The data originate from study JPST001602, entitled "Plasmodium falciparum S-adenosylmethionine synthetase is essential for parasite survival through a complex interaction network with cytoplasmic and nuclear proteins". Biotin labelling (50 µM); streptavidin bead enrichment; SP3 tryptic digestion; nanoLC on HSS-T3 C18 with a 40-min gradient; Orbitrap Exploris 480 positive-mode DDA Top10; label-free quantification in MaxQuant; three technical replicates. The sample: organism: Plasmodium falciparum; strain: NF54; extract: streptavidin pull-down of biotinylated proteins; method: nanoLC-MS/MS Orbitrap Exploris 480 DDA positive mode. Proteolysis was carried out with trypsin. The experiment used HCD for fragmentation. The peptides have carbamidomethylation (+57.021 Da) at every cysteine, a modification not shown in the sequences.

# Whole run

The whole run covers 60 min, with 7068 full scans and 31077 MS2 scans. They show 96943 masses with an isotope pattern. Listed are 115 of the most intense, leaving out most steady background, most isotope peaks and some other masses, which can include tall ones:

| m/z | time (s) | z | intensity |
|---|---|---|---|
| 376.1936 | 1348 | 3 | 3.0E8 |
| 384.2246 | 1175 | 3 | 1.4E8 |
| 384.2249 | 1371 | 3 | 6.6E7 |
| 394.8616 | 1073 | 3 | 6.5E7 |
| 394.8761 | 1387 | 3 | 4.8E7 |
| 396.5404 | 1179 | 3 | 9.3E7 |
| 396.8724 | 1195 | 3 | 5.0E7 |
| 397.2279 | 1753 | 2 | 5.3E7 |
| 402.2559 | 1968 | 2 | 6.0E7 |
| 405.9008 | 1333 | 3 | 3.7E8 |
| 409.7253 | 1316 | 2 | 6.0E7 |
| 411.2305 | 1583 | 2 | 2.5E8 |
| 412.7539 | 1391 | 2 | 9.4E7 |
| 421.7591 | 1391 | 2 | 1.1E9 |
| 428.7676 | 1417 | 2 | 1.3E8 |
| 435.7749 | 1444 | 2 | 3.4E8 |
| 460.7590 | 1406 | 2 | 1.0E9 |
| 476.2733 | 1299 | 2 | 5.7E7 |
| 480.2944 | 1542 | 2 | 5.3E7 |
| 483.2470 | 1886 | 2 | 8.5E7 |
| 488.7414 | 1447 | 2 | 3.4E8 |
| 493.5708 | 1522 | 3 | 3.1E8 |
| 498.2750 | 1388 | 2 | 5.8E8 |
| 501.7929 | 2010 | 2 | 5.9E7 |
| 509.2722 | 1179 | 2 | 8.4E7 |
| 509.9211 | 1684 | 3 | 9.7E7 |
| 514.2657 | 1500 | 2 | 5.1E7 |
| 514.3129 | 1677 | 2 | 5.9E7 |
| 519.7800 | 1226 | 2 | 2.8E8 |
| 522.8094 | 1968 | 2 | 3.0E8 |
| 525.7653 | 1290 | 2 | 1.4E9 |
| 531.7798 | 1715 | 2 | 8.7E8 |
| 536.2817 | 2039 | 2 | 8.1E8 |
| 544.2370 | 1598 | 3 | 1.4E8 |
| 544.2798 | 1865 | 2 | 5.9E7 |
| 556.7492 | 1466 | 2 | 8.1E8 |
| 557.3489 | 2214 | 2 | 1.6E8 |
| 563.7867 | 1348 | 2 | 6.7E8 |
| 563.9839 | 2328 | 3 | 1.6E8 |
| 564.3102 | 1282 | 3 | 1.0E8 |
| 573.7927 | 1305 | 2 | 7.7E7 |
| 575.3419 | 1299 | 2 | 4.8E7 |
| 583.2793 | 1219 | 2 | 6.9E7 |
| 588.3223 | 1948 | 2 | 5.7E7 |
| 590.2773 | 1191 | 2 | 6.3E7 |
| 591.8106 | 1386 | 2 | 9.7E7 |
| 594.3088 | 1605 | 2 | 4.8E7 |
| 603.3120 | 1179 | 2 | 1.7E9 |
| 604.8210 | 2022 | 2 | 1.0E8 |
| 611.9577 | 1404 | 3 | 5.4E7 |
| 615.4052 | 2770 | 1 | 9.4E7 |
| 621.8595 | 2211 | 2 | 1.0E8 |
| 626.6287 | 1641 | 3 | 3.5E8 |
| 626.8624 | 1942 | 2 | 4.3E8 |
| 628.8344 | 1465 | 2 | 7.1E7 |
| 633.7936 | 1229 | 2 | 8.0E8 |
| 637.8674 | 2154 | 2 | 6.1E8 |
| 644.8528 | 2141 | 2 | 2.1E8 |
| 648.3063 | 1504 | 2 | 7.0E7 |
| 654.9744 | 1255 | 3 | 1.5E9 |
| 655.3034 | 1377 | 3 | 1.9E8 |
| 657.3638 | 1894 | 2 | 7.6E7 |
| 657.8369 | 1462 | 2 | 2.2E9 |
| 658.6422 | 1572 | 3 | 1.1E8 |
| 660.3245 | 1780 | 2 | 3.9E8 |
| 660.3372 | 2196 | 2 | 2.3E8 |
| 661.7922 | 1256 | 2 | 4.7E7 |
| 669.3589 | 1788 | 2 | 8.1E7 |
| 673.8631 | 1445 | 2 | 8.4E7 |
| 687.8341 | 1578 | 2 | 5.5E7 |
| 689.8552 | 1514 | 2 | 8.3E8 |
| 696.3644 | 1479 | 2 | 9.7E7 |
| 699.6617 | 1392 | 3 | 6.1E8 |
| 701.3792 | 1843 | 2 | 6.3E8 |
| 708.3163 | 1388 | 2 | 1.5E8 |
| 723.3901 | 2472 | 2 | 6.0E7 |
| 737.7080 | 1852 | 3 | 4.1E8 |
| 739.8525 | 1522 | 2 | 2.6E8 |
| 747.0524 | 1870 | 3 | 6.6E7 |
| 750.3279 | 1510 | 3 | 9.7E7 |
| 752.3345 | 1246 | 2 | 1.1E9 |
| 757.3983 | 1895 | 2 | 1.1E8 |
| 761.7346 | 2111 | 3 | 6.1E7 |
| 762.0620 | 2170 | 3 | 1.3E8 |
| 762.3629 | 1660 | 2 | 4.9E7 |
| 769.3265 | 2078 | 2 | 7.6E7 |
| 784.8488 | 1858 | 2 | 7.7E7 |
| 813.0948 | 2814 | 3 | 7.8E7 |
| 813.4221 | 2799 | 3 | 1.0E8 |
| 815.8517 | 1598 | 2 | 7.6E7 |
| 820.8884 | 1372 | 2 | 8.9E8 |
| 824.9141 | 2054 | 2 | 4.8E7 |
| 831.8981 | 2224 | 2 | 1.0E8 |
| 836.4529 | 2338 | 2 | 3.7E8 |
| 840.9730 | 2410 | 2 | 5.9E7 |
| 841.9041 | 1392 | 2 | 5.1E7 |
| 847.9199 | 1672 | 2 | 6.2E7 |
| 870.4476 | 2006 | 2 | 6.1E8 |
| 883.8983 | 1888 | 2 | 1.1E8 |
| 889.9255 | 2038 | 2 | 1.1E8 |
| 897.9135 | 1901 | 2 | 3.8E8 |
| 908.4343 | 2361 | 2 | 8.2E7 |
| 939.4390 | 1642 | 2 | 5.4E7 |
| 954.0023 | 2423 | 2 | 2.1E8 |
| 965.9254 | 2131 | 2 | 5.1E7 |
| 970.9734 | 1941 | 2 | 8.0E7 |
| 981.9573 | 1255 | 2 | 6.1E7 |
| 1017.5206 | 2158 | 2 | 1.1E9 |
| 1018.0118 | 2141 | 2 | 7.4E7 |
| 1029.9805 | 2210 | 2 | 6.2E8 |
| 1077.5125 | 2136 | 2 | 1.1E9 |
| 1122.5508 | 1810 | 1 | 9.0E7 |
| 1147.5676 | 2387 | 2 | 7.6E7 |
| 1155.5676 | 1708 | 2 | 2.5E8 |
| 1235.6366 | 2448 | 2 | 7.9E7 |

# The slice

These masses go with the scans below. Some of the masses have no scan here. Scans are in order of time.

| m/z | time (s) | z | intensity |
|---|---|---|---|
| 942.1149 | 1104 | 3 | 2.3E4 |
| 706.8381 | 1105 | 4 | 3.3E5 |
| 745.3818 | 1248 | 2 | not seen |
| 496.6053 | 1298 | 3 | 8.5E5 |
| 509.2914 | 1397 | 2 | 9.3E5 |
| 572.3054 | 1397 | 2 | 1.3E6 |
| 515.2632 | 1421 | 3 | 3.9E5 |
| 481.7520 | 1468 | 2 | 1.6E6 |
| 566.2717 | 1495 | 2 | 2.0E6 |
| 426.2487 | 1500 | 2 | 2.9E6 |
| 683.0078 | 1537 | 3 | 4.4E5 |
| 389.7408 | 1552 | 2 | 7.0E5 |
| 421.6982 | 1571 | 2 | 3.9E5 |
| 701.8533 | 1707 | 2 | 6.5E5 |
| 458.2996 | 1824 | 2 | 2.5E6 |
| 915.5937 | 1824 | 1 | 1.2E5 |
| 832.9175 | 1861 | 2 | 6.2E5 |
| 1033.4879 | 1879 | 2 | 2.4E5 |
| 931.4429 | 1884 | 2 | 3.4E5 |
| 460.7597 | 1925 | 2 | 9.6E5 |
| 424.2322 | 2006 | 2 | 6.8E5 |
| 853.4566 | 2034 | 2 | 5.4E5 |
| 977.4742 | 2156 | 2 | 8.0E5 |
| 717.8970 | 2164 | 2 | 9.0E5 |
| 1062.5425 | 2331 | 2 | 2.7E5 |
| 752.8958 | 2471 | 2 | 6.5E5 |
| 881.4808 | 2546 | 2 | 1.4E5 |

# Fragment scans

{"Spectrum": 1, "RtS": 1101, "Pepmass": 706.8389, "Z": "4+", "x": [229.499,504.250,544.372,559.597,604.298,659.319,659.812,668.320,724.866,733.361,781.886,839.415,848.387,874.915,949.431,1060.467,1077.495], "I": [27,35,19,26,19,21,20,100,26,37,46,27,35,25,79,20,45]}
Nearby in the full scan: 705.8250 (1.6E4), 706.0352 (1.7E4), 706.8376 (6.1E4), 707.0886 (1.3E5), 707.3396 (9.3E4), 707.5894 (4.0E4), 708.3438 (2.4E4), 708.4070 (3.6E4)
Marked peaks: 504.250 y4, 733.361 y6, 848.387 y7, 949.431 y8, 1077.495 y9, 668.320 b12²⁺, 724.866 b13²⁺, 781.886 b14²⁺, 559.597 b15³⁺, 1060.467 y9-NH3, 659.319 b12-H2O²⁺, 659.812 b12-NH3²⁺
Best match: STSHINLHNTTEINNAQTDTQNNTR
Reliability: 90%
Could also be: n/a

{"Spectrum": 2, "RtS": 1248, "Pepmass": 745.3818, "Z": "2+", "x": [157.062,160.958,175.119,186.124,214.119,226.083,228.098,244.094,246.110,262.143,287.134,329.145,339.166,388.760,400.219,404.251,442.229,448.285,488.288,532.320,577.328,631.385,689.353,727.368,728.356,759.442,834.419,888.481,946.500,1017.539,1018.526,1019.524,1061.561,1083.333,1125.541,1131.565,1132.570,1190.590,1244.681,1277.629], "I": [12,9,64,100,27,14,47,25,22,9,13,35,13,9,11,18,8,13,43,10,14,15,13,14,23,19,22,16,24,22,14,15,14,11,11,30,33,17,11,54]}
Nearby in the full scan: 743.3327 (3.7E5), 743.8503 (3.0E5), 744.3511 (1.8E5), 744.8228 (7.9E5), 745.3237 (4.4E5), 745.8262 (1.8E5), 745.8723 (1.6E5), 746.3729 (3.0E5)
Marked peaks: 404.251 y4, 532.320 y5, 631.385 y6, 759.442 y7, 888.481 y8, 1017.539 y9, 1131.565 y10, 1244.681 y11, 246.110 b3, 157.062 b2-H2O, 228.098 b3-H2O, 1132.570 y10 isotope
Best match: SSALNEEQVQSGIK
Reliability: 99%
Could also be: n/a

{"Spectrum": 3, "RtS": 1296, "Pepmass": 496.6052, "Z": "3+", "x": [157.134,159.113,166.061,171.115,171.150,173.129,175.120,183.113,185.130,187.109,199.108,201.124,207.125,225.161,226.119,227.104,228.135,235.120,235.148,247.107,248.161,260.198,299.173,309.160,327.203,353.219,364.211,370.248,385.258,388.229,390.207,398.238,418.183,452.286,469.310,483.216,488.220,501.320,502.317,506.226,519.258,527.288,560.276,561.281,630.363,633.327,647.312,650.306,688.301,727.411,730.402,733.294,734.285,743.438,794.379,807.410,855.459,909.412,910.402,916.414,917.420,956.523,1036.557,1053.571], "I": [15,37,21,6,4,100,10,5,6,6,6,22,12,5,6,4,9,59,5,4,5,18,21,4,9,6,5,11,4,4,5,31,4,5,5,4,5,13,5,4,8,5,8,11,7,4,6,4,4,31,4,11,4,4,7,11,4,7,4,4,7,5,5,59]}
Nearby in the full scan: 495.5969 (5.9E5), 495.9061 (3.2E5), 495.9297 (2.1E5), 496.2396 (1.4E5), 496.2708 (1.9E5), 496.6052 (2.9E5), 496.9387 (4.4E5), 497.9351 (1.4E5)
Marked peaks: 175.120 y1, 388.229 y3, 501.320 y4, 630.363 y5, 727.411 y6, 364.211 y6²⁺, 855.459 y7, 956.523 y8, 1053.571 y9, 527.288 y9²⁺, 201.124 b2, 633.327 b6, 1036.557 y9-NH3, 183.113 b2-H2O, 173.129 a2, 327.203 internal-INV, 561.281 internal-PHPTQ
Best match: TVPHPTQPEINVR
Reliability: 99%
Could also be: n/a

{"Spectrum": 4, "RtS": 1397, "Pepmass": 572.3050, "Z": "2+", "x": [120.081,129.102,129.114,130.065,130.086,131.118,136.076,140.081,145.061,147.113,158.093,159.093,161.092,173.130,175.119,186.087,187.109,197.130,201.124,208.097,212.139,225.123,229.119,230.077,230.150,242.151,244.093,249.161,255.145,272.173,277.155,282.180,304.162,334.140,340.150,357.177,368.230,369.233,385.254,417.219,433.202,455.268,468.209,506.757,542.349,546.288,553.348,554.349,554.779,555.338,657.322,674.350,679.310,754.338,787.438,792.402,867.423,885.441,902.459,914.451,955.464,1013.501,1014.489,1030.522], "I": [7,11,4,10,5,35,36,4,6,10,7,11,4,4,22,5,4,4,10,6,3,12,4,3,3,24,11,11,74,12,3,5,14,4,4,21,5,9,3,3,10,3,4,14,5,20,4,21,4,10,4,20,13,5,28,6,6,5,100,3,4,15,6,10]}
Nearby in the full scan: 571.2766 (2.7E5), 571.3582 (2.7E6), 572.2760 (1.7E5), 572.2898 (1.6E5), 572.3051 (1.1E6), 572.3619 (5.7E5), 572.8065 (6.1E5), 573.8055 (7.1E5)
Marked peaks: 175.119 y1, 304.162 y2, 433.202 y3, 546.288 y4, 674.350 y5, 787.438 y6, 902.459 y7, 1030.522 y8, 242.151 b2, 357.177 b3, 158.093 y1-NH3, 657.322 y5-NH3, 885.441 y7-NH3, 1013.501 y8-NH3, 506.757 y8-H2O²⁺, 225.123 b2-NH3, 340.150 b3-NH3, 201.124 internal-DL-CO, 229.119 internal-DL, 244.093 internal-QD, 129.114 immonium R
Best match: LQDLQLEER
Reliability: 99%
Could also be: n/a

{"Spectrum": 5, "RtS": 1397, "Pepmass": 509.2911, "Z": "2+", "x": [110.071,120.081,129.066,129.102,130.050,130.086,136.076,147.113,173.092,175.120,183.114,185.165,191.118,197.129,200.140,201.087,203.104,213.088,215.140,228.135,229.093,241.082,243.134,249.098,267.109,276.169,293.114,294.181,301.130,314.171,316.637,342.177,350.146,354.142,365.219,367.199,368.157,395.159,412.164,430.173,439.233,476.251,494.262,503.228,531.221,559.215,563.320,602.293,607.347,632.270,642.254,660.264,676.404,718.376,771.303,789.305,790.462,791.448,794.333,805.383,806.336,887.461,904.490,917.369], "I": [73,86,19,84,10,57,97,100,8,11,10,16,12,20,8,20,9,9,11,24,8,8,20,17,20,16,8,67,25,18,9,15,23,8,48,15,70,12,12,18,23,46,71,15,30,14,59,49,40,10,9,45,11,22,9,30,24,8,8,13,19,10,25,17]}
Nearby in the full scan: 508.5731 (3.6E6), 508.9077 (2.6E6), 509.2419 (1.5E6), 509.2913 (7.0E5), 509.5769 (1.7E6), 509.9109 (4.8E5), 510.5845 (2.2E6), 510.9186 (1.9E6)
Marked peaks: 147.113 y1, 367.199 y3, 563.320 y5, 676.404 y6, 904.490 y8, 228.135 b2, 342.177 b3, 129.102 y1-H2O, 130.086 y1-NH3, 887.461 y8-NH3, 200.140 a2, 439.233 internal-NNLP, 136.076 immonium Y
Best match: INNLPVGYK
Reliability: 99%
Could also be: n/a
Probably co-isolated: TEHYEEQIEAFK [z=3] - 294.181 y2, 365.219 y3, 368.157 b3, 494.262 y4, 531.221 b4, 607.347 y5, 660.264 b5, 789.305 b6, 917.369 b7

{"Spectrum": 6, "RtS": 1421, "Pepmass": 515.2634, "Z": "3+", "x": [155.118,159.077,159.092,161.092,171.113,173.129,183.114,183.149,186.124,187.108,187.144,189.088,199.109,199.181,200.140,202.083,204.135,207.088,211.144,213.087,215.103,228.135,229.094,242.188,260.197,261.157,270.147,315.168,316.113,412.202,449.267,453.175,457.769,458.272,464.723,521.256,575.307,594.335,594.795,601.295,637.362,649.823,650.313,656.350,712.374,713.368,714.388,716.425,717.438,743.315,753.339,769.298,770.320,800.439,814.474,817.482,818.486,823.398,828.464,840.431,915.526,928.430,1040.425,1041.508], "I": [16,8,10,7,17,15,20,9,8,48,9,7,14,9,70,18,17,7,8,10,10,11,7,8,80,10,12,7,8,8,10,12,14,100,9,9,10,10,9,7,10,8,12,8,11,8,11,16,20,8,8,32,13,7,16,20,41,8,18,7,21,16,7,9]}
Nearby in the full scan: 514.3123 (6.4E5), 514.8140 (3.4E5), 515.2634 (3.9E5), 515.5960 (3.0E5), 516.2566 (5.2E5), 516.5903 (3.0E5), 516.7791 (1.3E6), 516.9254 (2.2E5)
Marked peaks: 260.197 y2, 928.430 y7, 464.723 y7²⁺, 594.795 y9²⁺, 228.135 b2, 1041.508 b8, 521.256 b8²⁺, 242.188 y2-H2O, 649.823 y10-H2O²⁺, 650.313 y10-NH3²⁺, 200.140 a2
Best match: NIQFICHQNEIK
Reliability: 35%
Could also be: n/a

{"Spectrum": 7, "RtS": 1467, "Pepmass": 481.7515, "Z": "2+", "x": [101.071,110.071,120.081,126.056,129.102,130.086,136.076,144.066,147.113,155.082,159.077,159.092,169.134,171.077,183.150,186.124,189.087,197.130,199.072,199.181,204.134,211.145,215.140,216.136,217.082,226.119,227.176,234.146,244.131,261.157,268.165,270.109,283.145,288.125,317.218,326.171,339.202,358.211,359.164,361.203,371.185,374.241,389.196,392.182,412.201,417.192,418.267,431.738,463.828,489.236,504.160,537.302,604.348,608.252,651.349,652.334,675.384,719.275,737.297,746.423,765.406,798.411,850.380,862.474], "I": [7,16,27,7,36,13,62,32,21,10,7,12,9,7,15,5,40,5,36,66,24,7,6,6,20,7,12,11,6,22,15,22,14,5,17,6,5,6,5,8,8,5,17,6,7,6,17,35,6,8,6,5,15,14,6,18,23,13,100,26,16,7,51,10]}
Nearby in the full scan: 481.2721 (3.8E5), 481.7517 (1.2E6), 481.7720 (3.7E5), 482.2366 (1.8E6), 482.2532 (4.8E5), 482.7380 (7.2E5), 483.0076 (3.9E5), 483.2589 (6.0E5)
Marked peaks: 147.113 y1, 204.134 y2, 317.218 y3, 418.267 y4, 604.348 y5, 675.384 y6, 746.423 y7, 217.082 b2, 129.102 y1-H2O, 130.086 y1-NH3, 186.124 y2-H2O, 199.072 b2-H2O, 270.109 b3-H2O, 189.087 a2, 226.119 internal-TAA-H2O, 244.131 internal-TAA, 159.092 immonium W
Best match: DTAAWTIGK
Reliability: 99%
Could also be: n/a

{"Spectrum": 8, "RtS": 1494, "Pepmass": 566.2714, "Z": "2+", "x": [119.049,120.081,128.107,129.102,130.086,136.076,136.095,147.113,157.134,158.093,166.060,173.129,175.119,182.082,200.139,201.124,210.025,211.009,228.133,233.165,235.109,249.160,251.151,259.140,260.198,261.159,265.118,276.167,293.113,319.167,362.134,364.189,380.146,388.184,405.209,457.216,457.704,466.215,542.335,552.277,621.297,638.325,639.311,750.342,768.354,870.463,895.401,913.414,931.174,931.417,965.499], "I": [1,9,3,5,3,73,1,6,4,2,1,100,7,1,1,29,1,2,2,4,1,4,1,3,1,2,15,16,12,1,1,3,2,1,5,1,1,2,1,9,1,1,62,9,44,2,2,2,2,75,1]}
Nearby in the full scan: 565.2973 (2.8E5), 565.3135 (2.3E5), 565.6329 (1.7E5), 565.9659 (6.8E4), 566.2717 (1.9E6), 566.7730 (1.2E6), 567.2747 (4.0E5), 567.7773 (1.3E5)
Marked peaks: 175.119 y1, 276.167 y2, 405.209 y3, 552.277 y4, 639.311 y5, 768.354 y6, 931.417 y7, 466.215 y7²⁺, 201.124 b2, 364.189 b3, 158.093 y1-NH3, 259.140 y2-NH3, 388.184 y3-NH3, 621.297 y5-H2O, 750.342 y6-H2O, 913.414 y7-H2O, 457.704 y7-NH3²⁺, 173.129 a2, 235.109 internal-SF, 265.118 internal-YE-CO, 293.113 internal-YE, 362.134 internal-YES-H2O, 380.146 internal-YES, 120.081 immonium F, 136.076 immonium Y
Best match: SLYESFETR
Reliability: 99%
Could also be: n/a

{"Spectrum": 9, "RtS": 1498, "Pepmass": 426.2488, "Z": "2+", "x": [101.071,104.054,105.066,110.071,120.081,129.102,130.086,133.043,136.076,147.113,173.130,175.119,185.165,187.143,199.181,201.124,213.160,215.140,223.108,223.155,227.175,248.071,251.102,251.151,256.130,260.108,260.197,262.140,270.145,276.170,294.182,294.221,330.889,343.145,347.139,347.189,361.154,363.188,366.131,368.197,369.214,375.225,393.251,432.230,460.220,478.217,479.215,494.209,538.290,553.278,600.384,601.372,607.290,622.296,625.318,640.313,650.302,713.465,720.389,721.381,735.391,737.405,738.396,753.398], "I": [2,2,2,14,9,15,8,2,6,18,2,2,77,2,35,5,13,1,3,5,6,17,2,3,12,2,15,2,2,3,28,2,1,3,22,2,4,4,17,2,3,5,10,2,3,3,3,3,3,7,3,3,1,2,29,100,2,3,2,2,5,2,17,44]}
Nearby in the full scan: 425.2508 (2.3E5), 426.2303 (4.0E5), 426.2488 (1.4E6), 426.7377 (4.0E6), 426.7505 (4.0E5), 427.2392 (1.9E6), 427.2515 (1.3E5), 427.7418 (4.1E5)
Marked peaks: 147.113 y1, 260.197 y2, 375.225 y3, 538.290 y4, 625.318 y5, 738.396 y6, 227.175 b2, 129.102 y1-H2O, 130.086 y1-NH3, 720.389 y6-H2O, 721.381 y6-NH3, 199.181 a2, 366.131 internal-SYD, 479.215 internal-LSYD, 136.076 immonium Y
Best match: ILSYDLK
Reliability: 95%
Could also be: n/a

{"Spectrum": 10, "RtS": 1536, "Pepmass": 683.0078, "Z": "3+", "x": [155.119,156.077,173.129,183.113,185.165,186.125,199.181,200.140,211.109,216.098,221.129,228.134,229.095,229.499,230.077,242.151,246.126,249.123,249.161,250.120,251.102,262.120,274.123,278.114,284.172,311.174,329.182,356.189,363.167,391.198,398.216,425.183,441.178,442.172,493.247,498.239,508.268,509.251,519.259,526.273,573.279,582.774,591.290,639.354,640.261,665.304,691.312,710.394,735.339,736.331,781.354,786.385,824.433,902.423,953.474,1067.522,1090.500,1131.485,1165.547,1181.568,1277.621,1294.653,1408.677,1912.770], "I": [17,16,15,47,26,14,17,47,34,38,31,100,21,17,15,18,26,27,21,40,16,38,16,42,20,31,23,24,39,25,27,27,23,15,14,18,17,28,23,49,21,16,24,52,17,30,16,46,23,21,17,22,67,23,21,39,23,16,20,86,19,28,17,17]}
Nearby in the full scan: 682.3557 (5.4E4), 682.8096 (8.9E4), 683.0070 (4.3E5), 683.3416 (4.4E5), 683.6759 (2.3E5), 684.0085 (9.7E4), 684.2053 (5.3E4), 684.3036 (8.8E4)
Marked peaks: 284.172 y2, 398.216 y3, 526.273 y4, 639.354 y5, 710.394 y6, 824.433 y7, 953.474 y8, 1067.522 y9, 1181.568 y10, 591.290 y10²⁺, 1294.653 y11, 786.385 y13²⁺, 228.134 b2, 329.182 b3, 509.251 y4-NH3, 582.774 y10-NH3²⁺, 1277.621 y11-NH3, 211.109 b2-NH3, 311.174 b3-H2O, 735.339 b6-H2O, 736.331 b6-NH3, 200.140 a2, 216.098 internal-NT, 221.129 internal-TF-CO, 229.095 internal-NN, 242.151 internal-IQ, 249.123 internal-TF, 250.120 internal-NY-CO, 262.120 internal-FN, 278.114 internal-NY, 363.167 internal-NTF, 391.198 internal-NYI, 425.183 internal-FNY
Best match: INTFNYINNENAIQNHK
Reliability: 99%
Could also be: n/a

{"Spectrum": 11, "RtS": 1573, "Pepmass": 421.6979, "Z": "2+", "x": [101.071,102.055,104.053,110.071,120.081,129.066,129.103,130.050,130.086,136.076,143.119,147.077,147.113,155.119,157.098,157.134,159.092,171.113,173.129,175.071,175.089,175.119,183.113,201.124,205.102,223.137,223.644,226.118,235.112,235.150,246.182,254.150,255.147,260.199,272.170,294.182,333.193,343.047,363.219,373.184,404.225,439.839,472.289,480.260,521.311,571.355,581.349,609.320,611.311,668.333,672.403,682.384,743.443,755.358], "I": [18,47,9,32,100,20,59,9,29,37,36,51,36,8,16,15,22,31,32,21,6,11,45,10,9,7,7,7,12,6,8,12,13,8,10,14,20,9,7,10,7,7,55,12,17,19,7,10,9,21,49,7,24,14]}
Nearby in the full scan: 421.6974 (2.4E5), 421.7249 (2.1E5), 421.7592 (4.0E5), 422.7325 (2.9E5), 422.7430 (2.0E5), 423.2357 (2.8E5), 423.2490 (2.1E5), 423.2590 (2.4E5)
Marked peaks: 147.113 y1, 333.193 y2, 480.260 y3, 611.311 y4, 668.333 y5, 755.358 y6, 175.071 b2, 129.103 y1-H2O, 130.086 y1-NH3, 147.077 a2, 104.053 immonium M, 120.081 immonium F, 159.092 immonium W
Best match: SSGMFWK
Reliability: 99%
Could also be: n/a

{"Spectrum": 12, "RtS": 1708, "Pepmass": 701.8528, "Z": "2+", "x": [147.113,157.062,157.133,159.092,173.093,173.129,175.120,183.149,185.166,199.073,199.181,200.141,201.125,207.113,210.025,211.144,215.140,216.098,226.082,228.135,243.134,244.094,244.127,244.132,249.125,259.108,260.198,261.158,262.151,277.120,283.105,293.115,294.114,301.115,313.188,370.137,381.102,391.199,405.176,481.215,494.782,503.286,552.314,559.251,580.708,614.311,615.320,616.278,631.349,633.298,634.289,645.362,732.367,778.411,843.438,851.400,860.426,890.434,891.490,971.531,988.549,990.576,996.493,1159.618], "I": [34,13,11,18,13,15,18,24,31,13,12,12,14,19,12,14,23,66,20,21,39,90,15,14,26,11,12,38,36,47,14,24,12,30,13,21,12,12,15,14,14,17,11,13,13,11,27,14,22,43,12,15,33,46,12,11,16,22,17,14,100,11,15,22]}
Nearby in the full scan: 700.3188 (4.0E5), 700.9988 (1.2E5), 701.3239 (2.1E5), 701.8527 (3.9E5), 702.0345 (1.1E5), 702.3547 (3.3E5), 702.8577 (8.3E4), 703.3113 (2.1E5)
Marked peaks: 147.113 y1, 261.158 y2, 503.286 y4, 631.349 y5, 778.411 y6, 891.490 y7, 988.549 y8, 494.782 y8²⁺, 1159.618 y10, 244.094 b2, 301.115 b3, 244.127 y2-NH3, 614.311 y5-NH3, 971.531 y8-NH3, 226.082 b2-H2O, 283.105 b3-H2O, 216.098 a2, 405.176 internal-FQE, 615.320 internal-PIFQE
Best match: NEGNPIFQEINK
Reliability: 99%
Could also be: n/a

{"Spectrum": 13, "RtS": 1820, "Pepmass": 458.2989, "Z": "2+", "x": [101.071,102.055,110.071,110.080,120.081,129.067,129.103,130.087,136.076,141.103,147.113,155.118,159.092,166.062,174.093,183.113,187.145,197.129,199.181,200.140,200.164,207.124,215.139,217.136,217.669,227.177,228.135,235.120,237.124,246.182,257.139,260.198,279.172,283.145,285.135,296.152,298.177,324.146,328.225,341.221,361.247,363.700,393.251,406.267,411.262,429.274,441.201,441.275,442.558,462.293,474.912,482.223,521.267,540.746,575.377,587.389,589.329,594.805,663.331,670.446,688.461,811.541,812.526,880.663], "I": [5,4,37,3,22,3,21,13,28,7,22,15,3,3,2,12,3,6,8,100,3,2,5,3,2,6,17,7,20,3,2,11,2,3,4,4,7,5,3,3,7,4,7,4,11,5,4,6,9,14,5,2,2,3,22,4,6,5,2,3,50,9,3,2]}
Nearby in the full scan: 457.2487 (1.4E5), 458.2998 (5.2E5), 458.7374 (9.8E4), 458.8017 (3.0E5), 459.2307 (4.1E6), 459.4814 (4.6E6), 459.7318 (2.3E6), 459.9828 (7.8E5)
Marked peaks: 147.113 y1, 260.198 y2, 361.247 y3, 462.293 y4, 575.377 y5, 688.461 y6, 228.135 b2, 341.221 b3, 129.103 y1-H2O, 130.087 y1-NH3, 670.446 y6-H2O, 200.140 a2, 187.145 internal-LT-CO, 197.129 internal-LT-H2O, 199.181 internal-IL-CO, 215.139 internal-LT, 227.177 internal-IL, 328.225 internal-LLT, 429.274 internal-LLTT
Best match: NILLTTIK
Reliability: 99%
Could also be: n/a

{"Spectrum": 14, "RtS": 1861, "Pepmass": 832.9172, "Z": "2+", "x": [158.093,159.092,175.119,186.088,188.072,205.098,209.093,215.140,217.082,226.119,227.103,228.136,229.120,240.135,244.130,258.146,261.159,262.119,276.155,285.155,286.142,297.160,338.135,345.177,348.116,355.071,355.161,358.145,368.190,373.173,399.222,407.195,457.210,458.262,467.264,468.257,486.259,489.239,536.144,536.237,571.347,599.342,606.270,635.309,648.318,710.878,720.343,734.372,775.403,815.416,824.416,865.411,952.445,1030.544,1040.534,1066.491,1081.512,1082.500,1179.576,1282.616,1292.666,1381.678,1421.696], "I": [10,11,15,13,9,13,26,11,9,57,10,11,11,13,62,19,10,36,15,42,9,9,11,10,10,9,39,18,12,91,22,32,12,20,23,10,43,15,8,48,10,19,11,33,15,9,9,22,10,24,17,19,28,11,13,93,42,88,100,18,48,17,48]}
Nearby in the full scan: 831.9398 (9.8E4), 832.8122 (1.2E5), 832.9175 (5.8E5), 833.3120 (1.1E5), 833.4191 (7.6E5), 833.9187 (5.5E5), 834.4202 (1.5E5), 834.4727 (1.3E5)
Marked peaks: 276.155 y2, 407.195 y3, 536.237 y4, 635.309 y5, 734.372 y6, 865.411 y7, 952.445 y8, 1066.491 y9, 1179.576 y10, 1292.666 y11, 1421.696 y12, 775.403 y13²⁺, 244.130 b2, 373.173 b3, 486.259 b4, 599.342 b5, 1030.544 b9, 258.146 y2-H2O, 226.119 b2-H2O, 227.103 b2-NH3, 355.161 b3-H2O, 345.177 a3, 458.262 a4, 571.347 a5, 824.416 prec-NH3²⁺, 228.136 internal-IN, 229.120 internal-VE
Best match: DKEIINSMVVEMEK
Reliability: 99%
Could also be: n/a

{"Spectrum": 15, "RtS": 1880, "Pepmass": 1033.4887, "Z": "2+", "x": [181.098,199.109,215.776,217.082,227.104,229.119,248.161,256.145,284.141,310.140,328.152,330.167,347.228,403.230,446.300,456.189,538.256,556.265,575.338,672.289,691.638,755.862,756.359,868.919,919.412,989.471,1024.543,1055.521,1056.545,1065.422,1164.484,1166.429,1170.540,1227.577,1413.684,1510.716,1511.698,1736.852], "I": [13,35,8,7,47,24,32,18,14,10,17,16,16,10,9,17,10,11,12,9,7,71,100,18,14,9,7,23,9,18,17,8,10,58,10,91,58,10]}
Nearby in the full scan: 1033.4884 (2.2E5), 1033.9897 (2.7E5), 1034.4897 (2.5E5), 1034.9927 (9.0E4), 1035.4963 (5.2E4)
Marked peaks: 248.161 y2, 347.228 y3, 446.300 y4, 575.338 y5, 1055.521 y9, 1170.540 y10, 1227.577 y11, 1510.716 y13, 755.862 y13²⁺, 868.919 y15²⁺, 919.412 y16²⁺, 229.119 b2, 330.167 b3, 556.265 b5, 538.256 b5-H2O, 181.098 internal-TP-H2O, 199.109 internal-TP, 217.082 internal-DT, 227.104 internal-PE, 256.145 internal-PW-CO, 284.141 internal-PW, 310.140 internal-TPE-H2O, 328.152 internal-TPE, 456.189 internal-PWGD, 756.359 y13²⁺ isotope
Best match: LDTPEPWGDSETYEVVTK
Reliability: 99%
Could also be: n/a

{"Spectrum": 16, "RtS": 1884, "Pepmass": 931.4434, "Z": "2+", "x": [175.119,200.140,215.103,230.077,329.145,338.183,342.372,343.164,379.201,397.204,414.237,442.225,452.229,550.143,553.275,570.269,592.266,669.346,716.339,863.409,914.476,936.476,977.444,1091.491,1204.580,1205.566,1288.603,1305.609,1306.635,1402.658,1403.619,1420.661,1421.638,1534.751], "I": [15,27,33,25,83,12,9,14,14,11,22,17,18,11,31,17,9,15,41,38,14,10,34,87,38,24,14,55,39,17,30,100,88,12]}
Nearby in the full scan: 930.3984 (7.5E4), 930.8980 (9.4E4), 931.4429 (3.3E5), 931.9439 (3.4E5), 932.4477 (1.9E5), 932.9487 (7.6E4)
Marked peaks: 175.119 y1, 338.183 y2, 452.229 y3, 553.275 y4, 716.339 y5, 863.409 y6, 977.444 y7, 1091.491 y8, 1204.580 y9, 1305.609 y10, 1420.661 y11, 215.103 b2, 329.145 b3, 442.225 b4, 1288.603 y10-NH3, 1402.658 y11-H2O, 1403.619 y11-NH3, 414.237 a4, 230.077 internal-DN, 343.164 internal-DNI
Best match: VDNIDTLNNFYTNYR
Reliability: 99%
Could also be: n/a

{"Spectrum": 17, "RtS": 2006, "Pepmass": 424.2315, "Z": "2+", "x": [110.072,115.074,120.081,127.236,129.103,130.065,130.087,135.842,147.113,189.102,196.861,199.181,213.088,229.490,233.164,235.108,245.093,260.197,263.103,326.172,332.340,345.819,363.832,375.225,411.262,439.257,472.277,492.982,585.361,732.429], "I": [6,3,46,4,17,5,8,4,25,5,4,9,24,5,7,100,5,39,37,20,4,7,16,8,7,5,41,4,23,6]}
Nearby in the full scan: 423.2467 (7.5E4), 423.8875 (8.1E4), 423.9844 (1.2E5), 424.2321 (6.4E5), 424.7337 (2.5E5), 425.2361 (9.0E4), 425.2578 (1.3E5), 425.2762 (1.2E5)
Marked peaks: 147.113 y1, 375.225 y3, 472.277 y4, 585.361 y5, 732.429 y6, 263.103 b2, 129.103 y1-H2O, 130.087 y1-NH3, 245.093 b2-H2O, 235.108 a2, 326.172 internal-PVE, 439.257 internal-IPVE, 120.081 immonium F
Best match: DFIPVEK
Reliability: 50%
Could also be: DFLPVEK (50%)

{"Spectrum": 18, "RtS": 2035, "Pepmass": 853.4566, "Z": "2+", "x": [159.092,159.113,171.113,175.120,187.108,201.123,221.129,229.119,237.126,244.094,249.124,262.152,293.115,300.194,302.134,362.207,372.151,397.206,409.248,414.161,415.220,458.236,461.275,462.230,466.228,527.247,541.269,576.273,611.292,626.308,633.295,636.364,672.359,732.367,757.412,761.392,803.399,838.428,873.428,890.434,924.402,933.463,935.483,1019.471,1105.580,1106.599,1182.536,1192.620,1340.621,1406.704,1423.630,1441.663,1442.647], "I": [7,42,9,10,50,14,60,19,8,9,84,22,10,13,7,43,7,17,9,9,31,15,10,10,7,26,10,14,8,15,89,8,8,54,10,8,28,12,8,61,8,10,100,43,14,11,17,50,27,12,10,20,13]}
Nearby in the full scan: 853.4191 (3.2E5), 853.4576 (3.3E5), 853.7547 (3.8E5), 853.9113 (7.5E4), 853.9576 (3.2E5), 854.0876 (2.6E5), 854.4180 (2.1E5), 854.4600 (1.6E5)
Marked peaks: 409.248 y3, 636.364 y5, 838.428 y7, 935.483 y8, 1105.580 y10, 1192.620 y11, 1406.704 y13, 187.108 b2, 300.194 b3, 415.220 b4, 397.206 b4-H2O, 159.113 a2, 302.134 internal-DVS, 414.161 internal-PSDN, 527.247 internal-PSDNI
Best match: SVLDVSGLPSDNIVYK
Reliability: 99%
Could also be: n/a

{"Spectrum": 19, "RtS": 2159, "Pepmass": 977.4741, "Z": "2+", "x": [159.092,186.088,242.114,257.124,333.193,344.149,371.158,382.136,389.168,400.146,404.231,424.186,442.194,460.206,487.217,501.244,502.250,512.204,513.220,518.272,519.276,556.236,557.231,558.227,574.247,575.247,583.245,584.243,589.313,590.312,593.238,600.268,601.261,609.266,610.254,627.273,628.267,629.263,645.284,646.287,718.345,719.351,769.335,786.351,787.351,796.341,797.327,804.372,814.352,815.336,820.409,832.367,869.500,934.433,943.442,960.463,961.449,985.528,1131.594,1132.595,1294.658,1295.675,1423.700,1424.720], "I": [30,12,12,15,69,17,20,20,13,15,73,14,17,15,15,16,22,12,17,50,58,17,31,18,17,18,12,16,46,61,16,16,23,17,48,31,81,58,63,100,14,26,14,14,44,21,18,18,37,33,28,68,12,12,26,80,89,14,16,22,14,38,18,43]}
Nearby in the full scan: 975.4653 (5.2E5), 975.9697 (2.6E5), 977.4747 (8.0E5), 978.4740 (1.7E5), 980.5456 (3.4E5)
Marked peaks: 869.500 y5, 1131.594 y7, 1294.658 y8, 1423.700 y9, 400.146 b4-H2O, 513.220 b5-H2O, 1132.595 y7 isotope
Best match: ESNSIEYFDK(+226.08)INIR
Reliability: 30%
Could also be: n/a

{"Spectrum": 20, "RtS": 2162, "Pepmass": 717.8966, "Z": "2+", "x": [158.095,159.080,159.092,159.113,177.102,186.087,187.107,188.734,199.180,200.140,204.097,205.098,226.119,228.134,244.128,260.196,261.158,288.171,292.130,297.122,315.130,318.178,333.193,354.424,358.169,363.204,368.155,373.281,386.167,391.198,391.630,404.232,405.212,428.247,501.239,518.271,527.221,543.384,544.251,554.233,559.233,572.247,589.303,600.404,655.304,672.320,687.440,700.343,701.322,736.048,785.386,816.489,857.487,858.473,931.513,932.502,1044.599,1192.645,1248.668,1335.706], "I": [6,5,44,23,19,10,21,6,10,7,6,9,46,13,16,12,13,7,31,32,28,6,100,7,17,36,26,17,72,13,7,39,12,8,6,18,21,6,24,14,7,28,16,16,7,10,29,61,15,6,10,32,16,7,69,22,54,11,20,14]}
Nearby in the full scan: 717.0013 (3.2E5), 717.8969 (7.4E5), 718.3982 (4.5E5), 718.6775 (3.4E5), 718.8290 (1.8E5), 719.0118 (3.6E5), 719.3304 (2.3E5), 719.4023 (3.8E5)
Marked peaks: 260.196 y2, 373.281 y3, 543.384 y5, 600.404 y6, 687.440 y7, 816.489 y8, 931.513 y9, 1044.599 y10, 1248.668 y12, 1335.706 y13, 187.107 b2, 244.128 b3, 391.198 b4, 226.119 b3-H2O, 159.113 a2, 363.204 a4, 228.134 internal-GGL, 292.130 internal-SGF, 405.212 internal-SGFL
Best match: VSGFLDESGGLLIK
Reliability: 99%
Could also be: n/a

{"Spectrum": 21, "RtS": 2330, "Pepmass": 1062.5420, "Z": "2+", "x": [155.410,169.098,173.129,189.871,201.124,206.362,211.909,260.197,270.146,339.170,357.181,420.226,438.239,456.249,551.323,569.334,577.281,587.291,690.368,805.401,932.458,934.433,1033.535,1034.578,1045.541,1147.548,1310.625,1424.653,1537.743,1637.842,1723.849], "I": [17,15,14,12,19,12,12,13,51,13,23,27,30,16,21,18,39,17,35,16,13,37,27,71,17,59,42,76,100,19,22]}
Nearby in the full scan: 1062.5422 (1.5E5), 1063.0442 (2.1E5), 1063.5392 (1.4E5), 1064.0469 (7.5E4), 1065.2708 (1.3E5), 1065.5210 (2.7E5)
Marked peaks: 260.197 y2, 577.281 y5, 690.368 y6, 805.401 y7, 934.433 y8, 1147.548 y10, 1310.625 y11, 1424.653 y12, 1537.743 y13, 1723.849 y15, 201.124 b2, 270.146 b3-H2O, 569.334 b6-H2O, 173.129 a2
Best match: LSSLSVINYNVEDLSDDLK
Reliability: 99%
Could also be: n/a

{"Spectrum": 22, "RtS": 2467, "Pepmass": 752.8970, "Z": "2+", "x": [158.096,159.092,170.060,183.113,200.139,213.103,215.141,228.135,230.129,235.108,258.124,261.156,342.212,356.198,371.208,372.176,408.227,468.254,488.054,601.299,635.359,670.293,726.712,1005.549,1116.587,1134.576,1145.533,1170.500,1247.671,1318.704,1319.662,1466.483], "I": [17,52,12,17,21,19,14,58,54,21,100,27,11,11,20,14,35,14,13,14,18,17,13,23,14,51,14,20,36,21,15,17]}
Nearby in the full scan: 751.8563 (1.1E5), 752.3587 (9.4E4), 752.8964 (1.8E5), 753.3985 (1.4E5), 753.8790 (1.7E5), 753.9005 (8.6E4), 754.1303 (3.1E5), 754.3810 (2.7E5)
Marked peaks: 261.156 y2, 408.227 y3, 635.359 y5, 1005.549 y8, 1134.576 y9, 1247.671 y10, 1318.704 y11, 258.124 b2, 371.208 b3, 1116.587 y9-H2O, 230.129 a2, 200.139 internal-NI-CO, 228.135 internal-NI, 372.176 internal-IEE, 159.092 immonium W
Best match: WAIEELQNIFNK
Reliability: 99%
Could also be: n/a

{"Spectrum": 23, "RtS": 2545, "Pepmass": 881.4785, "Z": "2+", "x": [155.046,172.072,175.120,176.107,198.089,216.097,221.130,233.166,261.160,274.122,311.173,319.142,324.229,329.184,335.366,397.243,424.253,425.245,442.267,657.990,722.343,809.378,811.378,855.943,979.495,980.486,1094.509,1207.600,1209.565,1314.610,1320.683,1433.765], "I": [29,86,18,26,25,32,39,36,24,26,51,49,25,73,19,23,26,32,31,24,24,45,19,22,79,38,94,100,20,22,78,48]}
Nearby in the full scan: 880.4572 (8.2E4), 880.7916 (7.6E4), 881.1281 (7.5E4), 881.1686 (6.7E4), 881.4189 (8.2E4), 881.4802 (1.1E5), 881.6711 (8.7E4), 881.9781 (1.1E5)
Marked peaks: 175.120 y1, 722.343 y5, 809.378 y6, 979.495 y8, 1094.509 y9, 1207.600 y10, 1320.683 y11, 1433.765 y12, 216.097 b2, 329.184 b3, 442.267 b4, 198.089 b2-H2O, 311.173 b3-H2O, 424.253 b4-H2O, 425.245 b4-NH3
Best match: QSIILLDGISEISW(+31.99)R
Reliability: 85%
Could also be: n/a

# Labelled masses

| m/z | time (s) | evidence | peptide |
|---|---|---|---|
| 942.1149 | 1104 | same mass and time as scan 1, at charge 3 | STSHINLHNTTEINNAQTDTQNNTR |
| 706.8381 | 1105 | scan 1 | STSHINLHNTTEINNAQTDTQNNTR |
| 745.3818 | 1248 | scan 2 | SSALNEEQVQSGIK |
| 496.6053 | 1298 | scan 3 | TVPHPTQPEINVR |
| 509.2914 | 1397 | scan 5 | INNLPVGYK |
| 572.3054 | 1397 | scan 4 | LQDLQLEER |
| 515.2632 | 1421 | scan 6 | NIQFICHQNEIK (only a guess) |
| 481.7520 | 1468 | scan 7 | DTAAWTIGK |
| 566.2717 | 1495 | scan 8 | SLYESFETR |
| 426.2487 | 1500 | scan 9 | ILSYDLK |
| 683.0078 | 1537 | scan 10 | INTFNYINNENAIQNHK |
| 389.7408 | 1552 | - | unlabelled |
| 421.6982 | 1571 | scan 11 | SSGMFWK |
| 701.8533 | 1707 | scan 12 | NEGNPIFQEINK |
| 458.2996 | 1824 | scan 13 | NILLTTIK |
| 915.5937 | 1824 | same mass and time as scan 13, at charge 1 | NILLTTIK |
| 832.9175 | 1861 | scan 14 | DKEIINSMVVEMEK |
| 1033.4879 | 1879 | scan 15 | LDTPEPWGDSETYEVVTK |
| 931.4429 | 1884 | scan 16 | VDNIDTLNNFYTNYR |
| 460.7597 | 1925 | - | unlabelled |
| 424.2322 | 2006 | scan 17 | DFIPVEK (I or L uncertain) |
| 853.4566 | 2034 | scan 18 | SVLDVSGLPSDNIVYK |
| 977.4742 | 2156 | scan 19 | ESNSIEYFDK(+226.08)INIR (only a guess) |
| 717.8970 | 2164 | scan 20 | VSGFLDESGGLLIK |
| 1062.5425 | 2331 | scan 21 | LSSLSVINYNVEDLSDDLK |
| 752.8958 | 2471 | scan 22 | WAIEELQNIFNK |
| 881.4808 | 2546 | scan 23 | QSIILLDGISEISW(+31.99)R |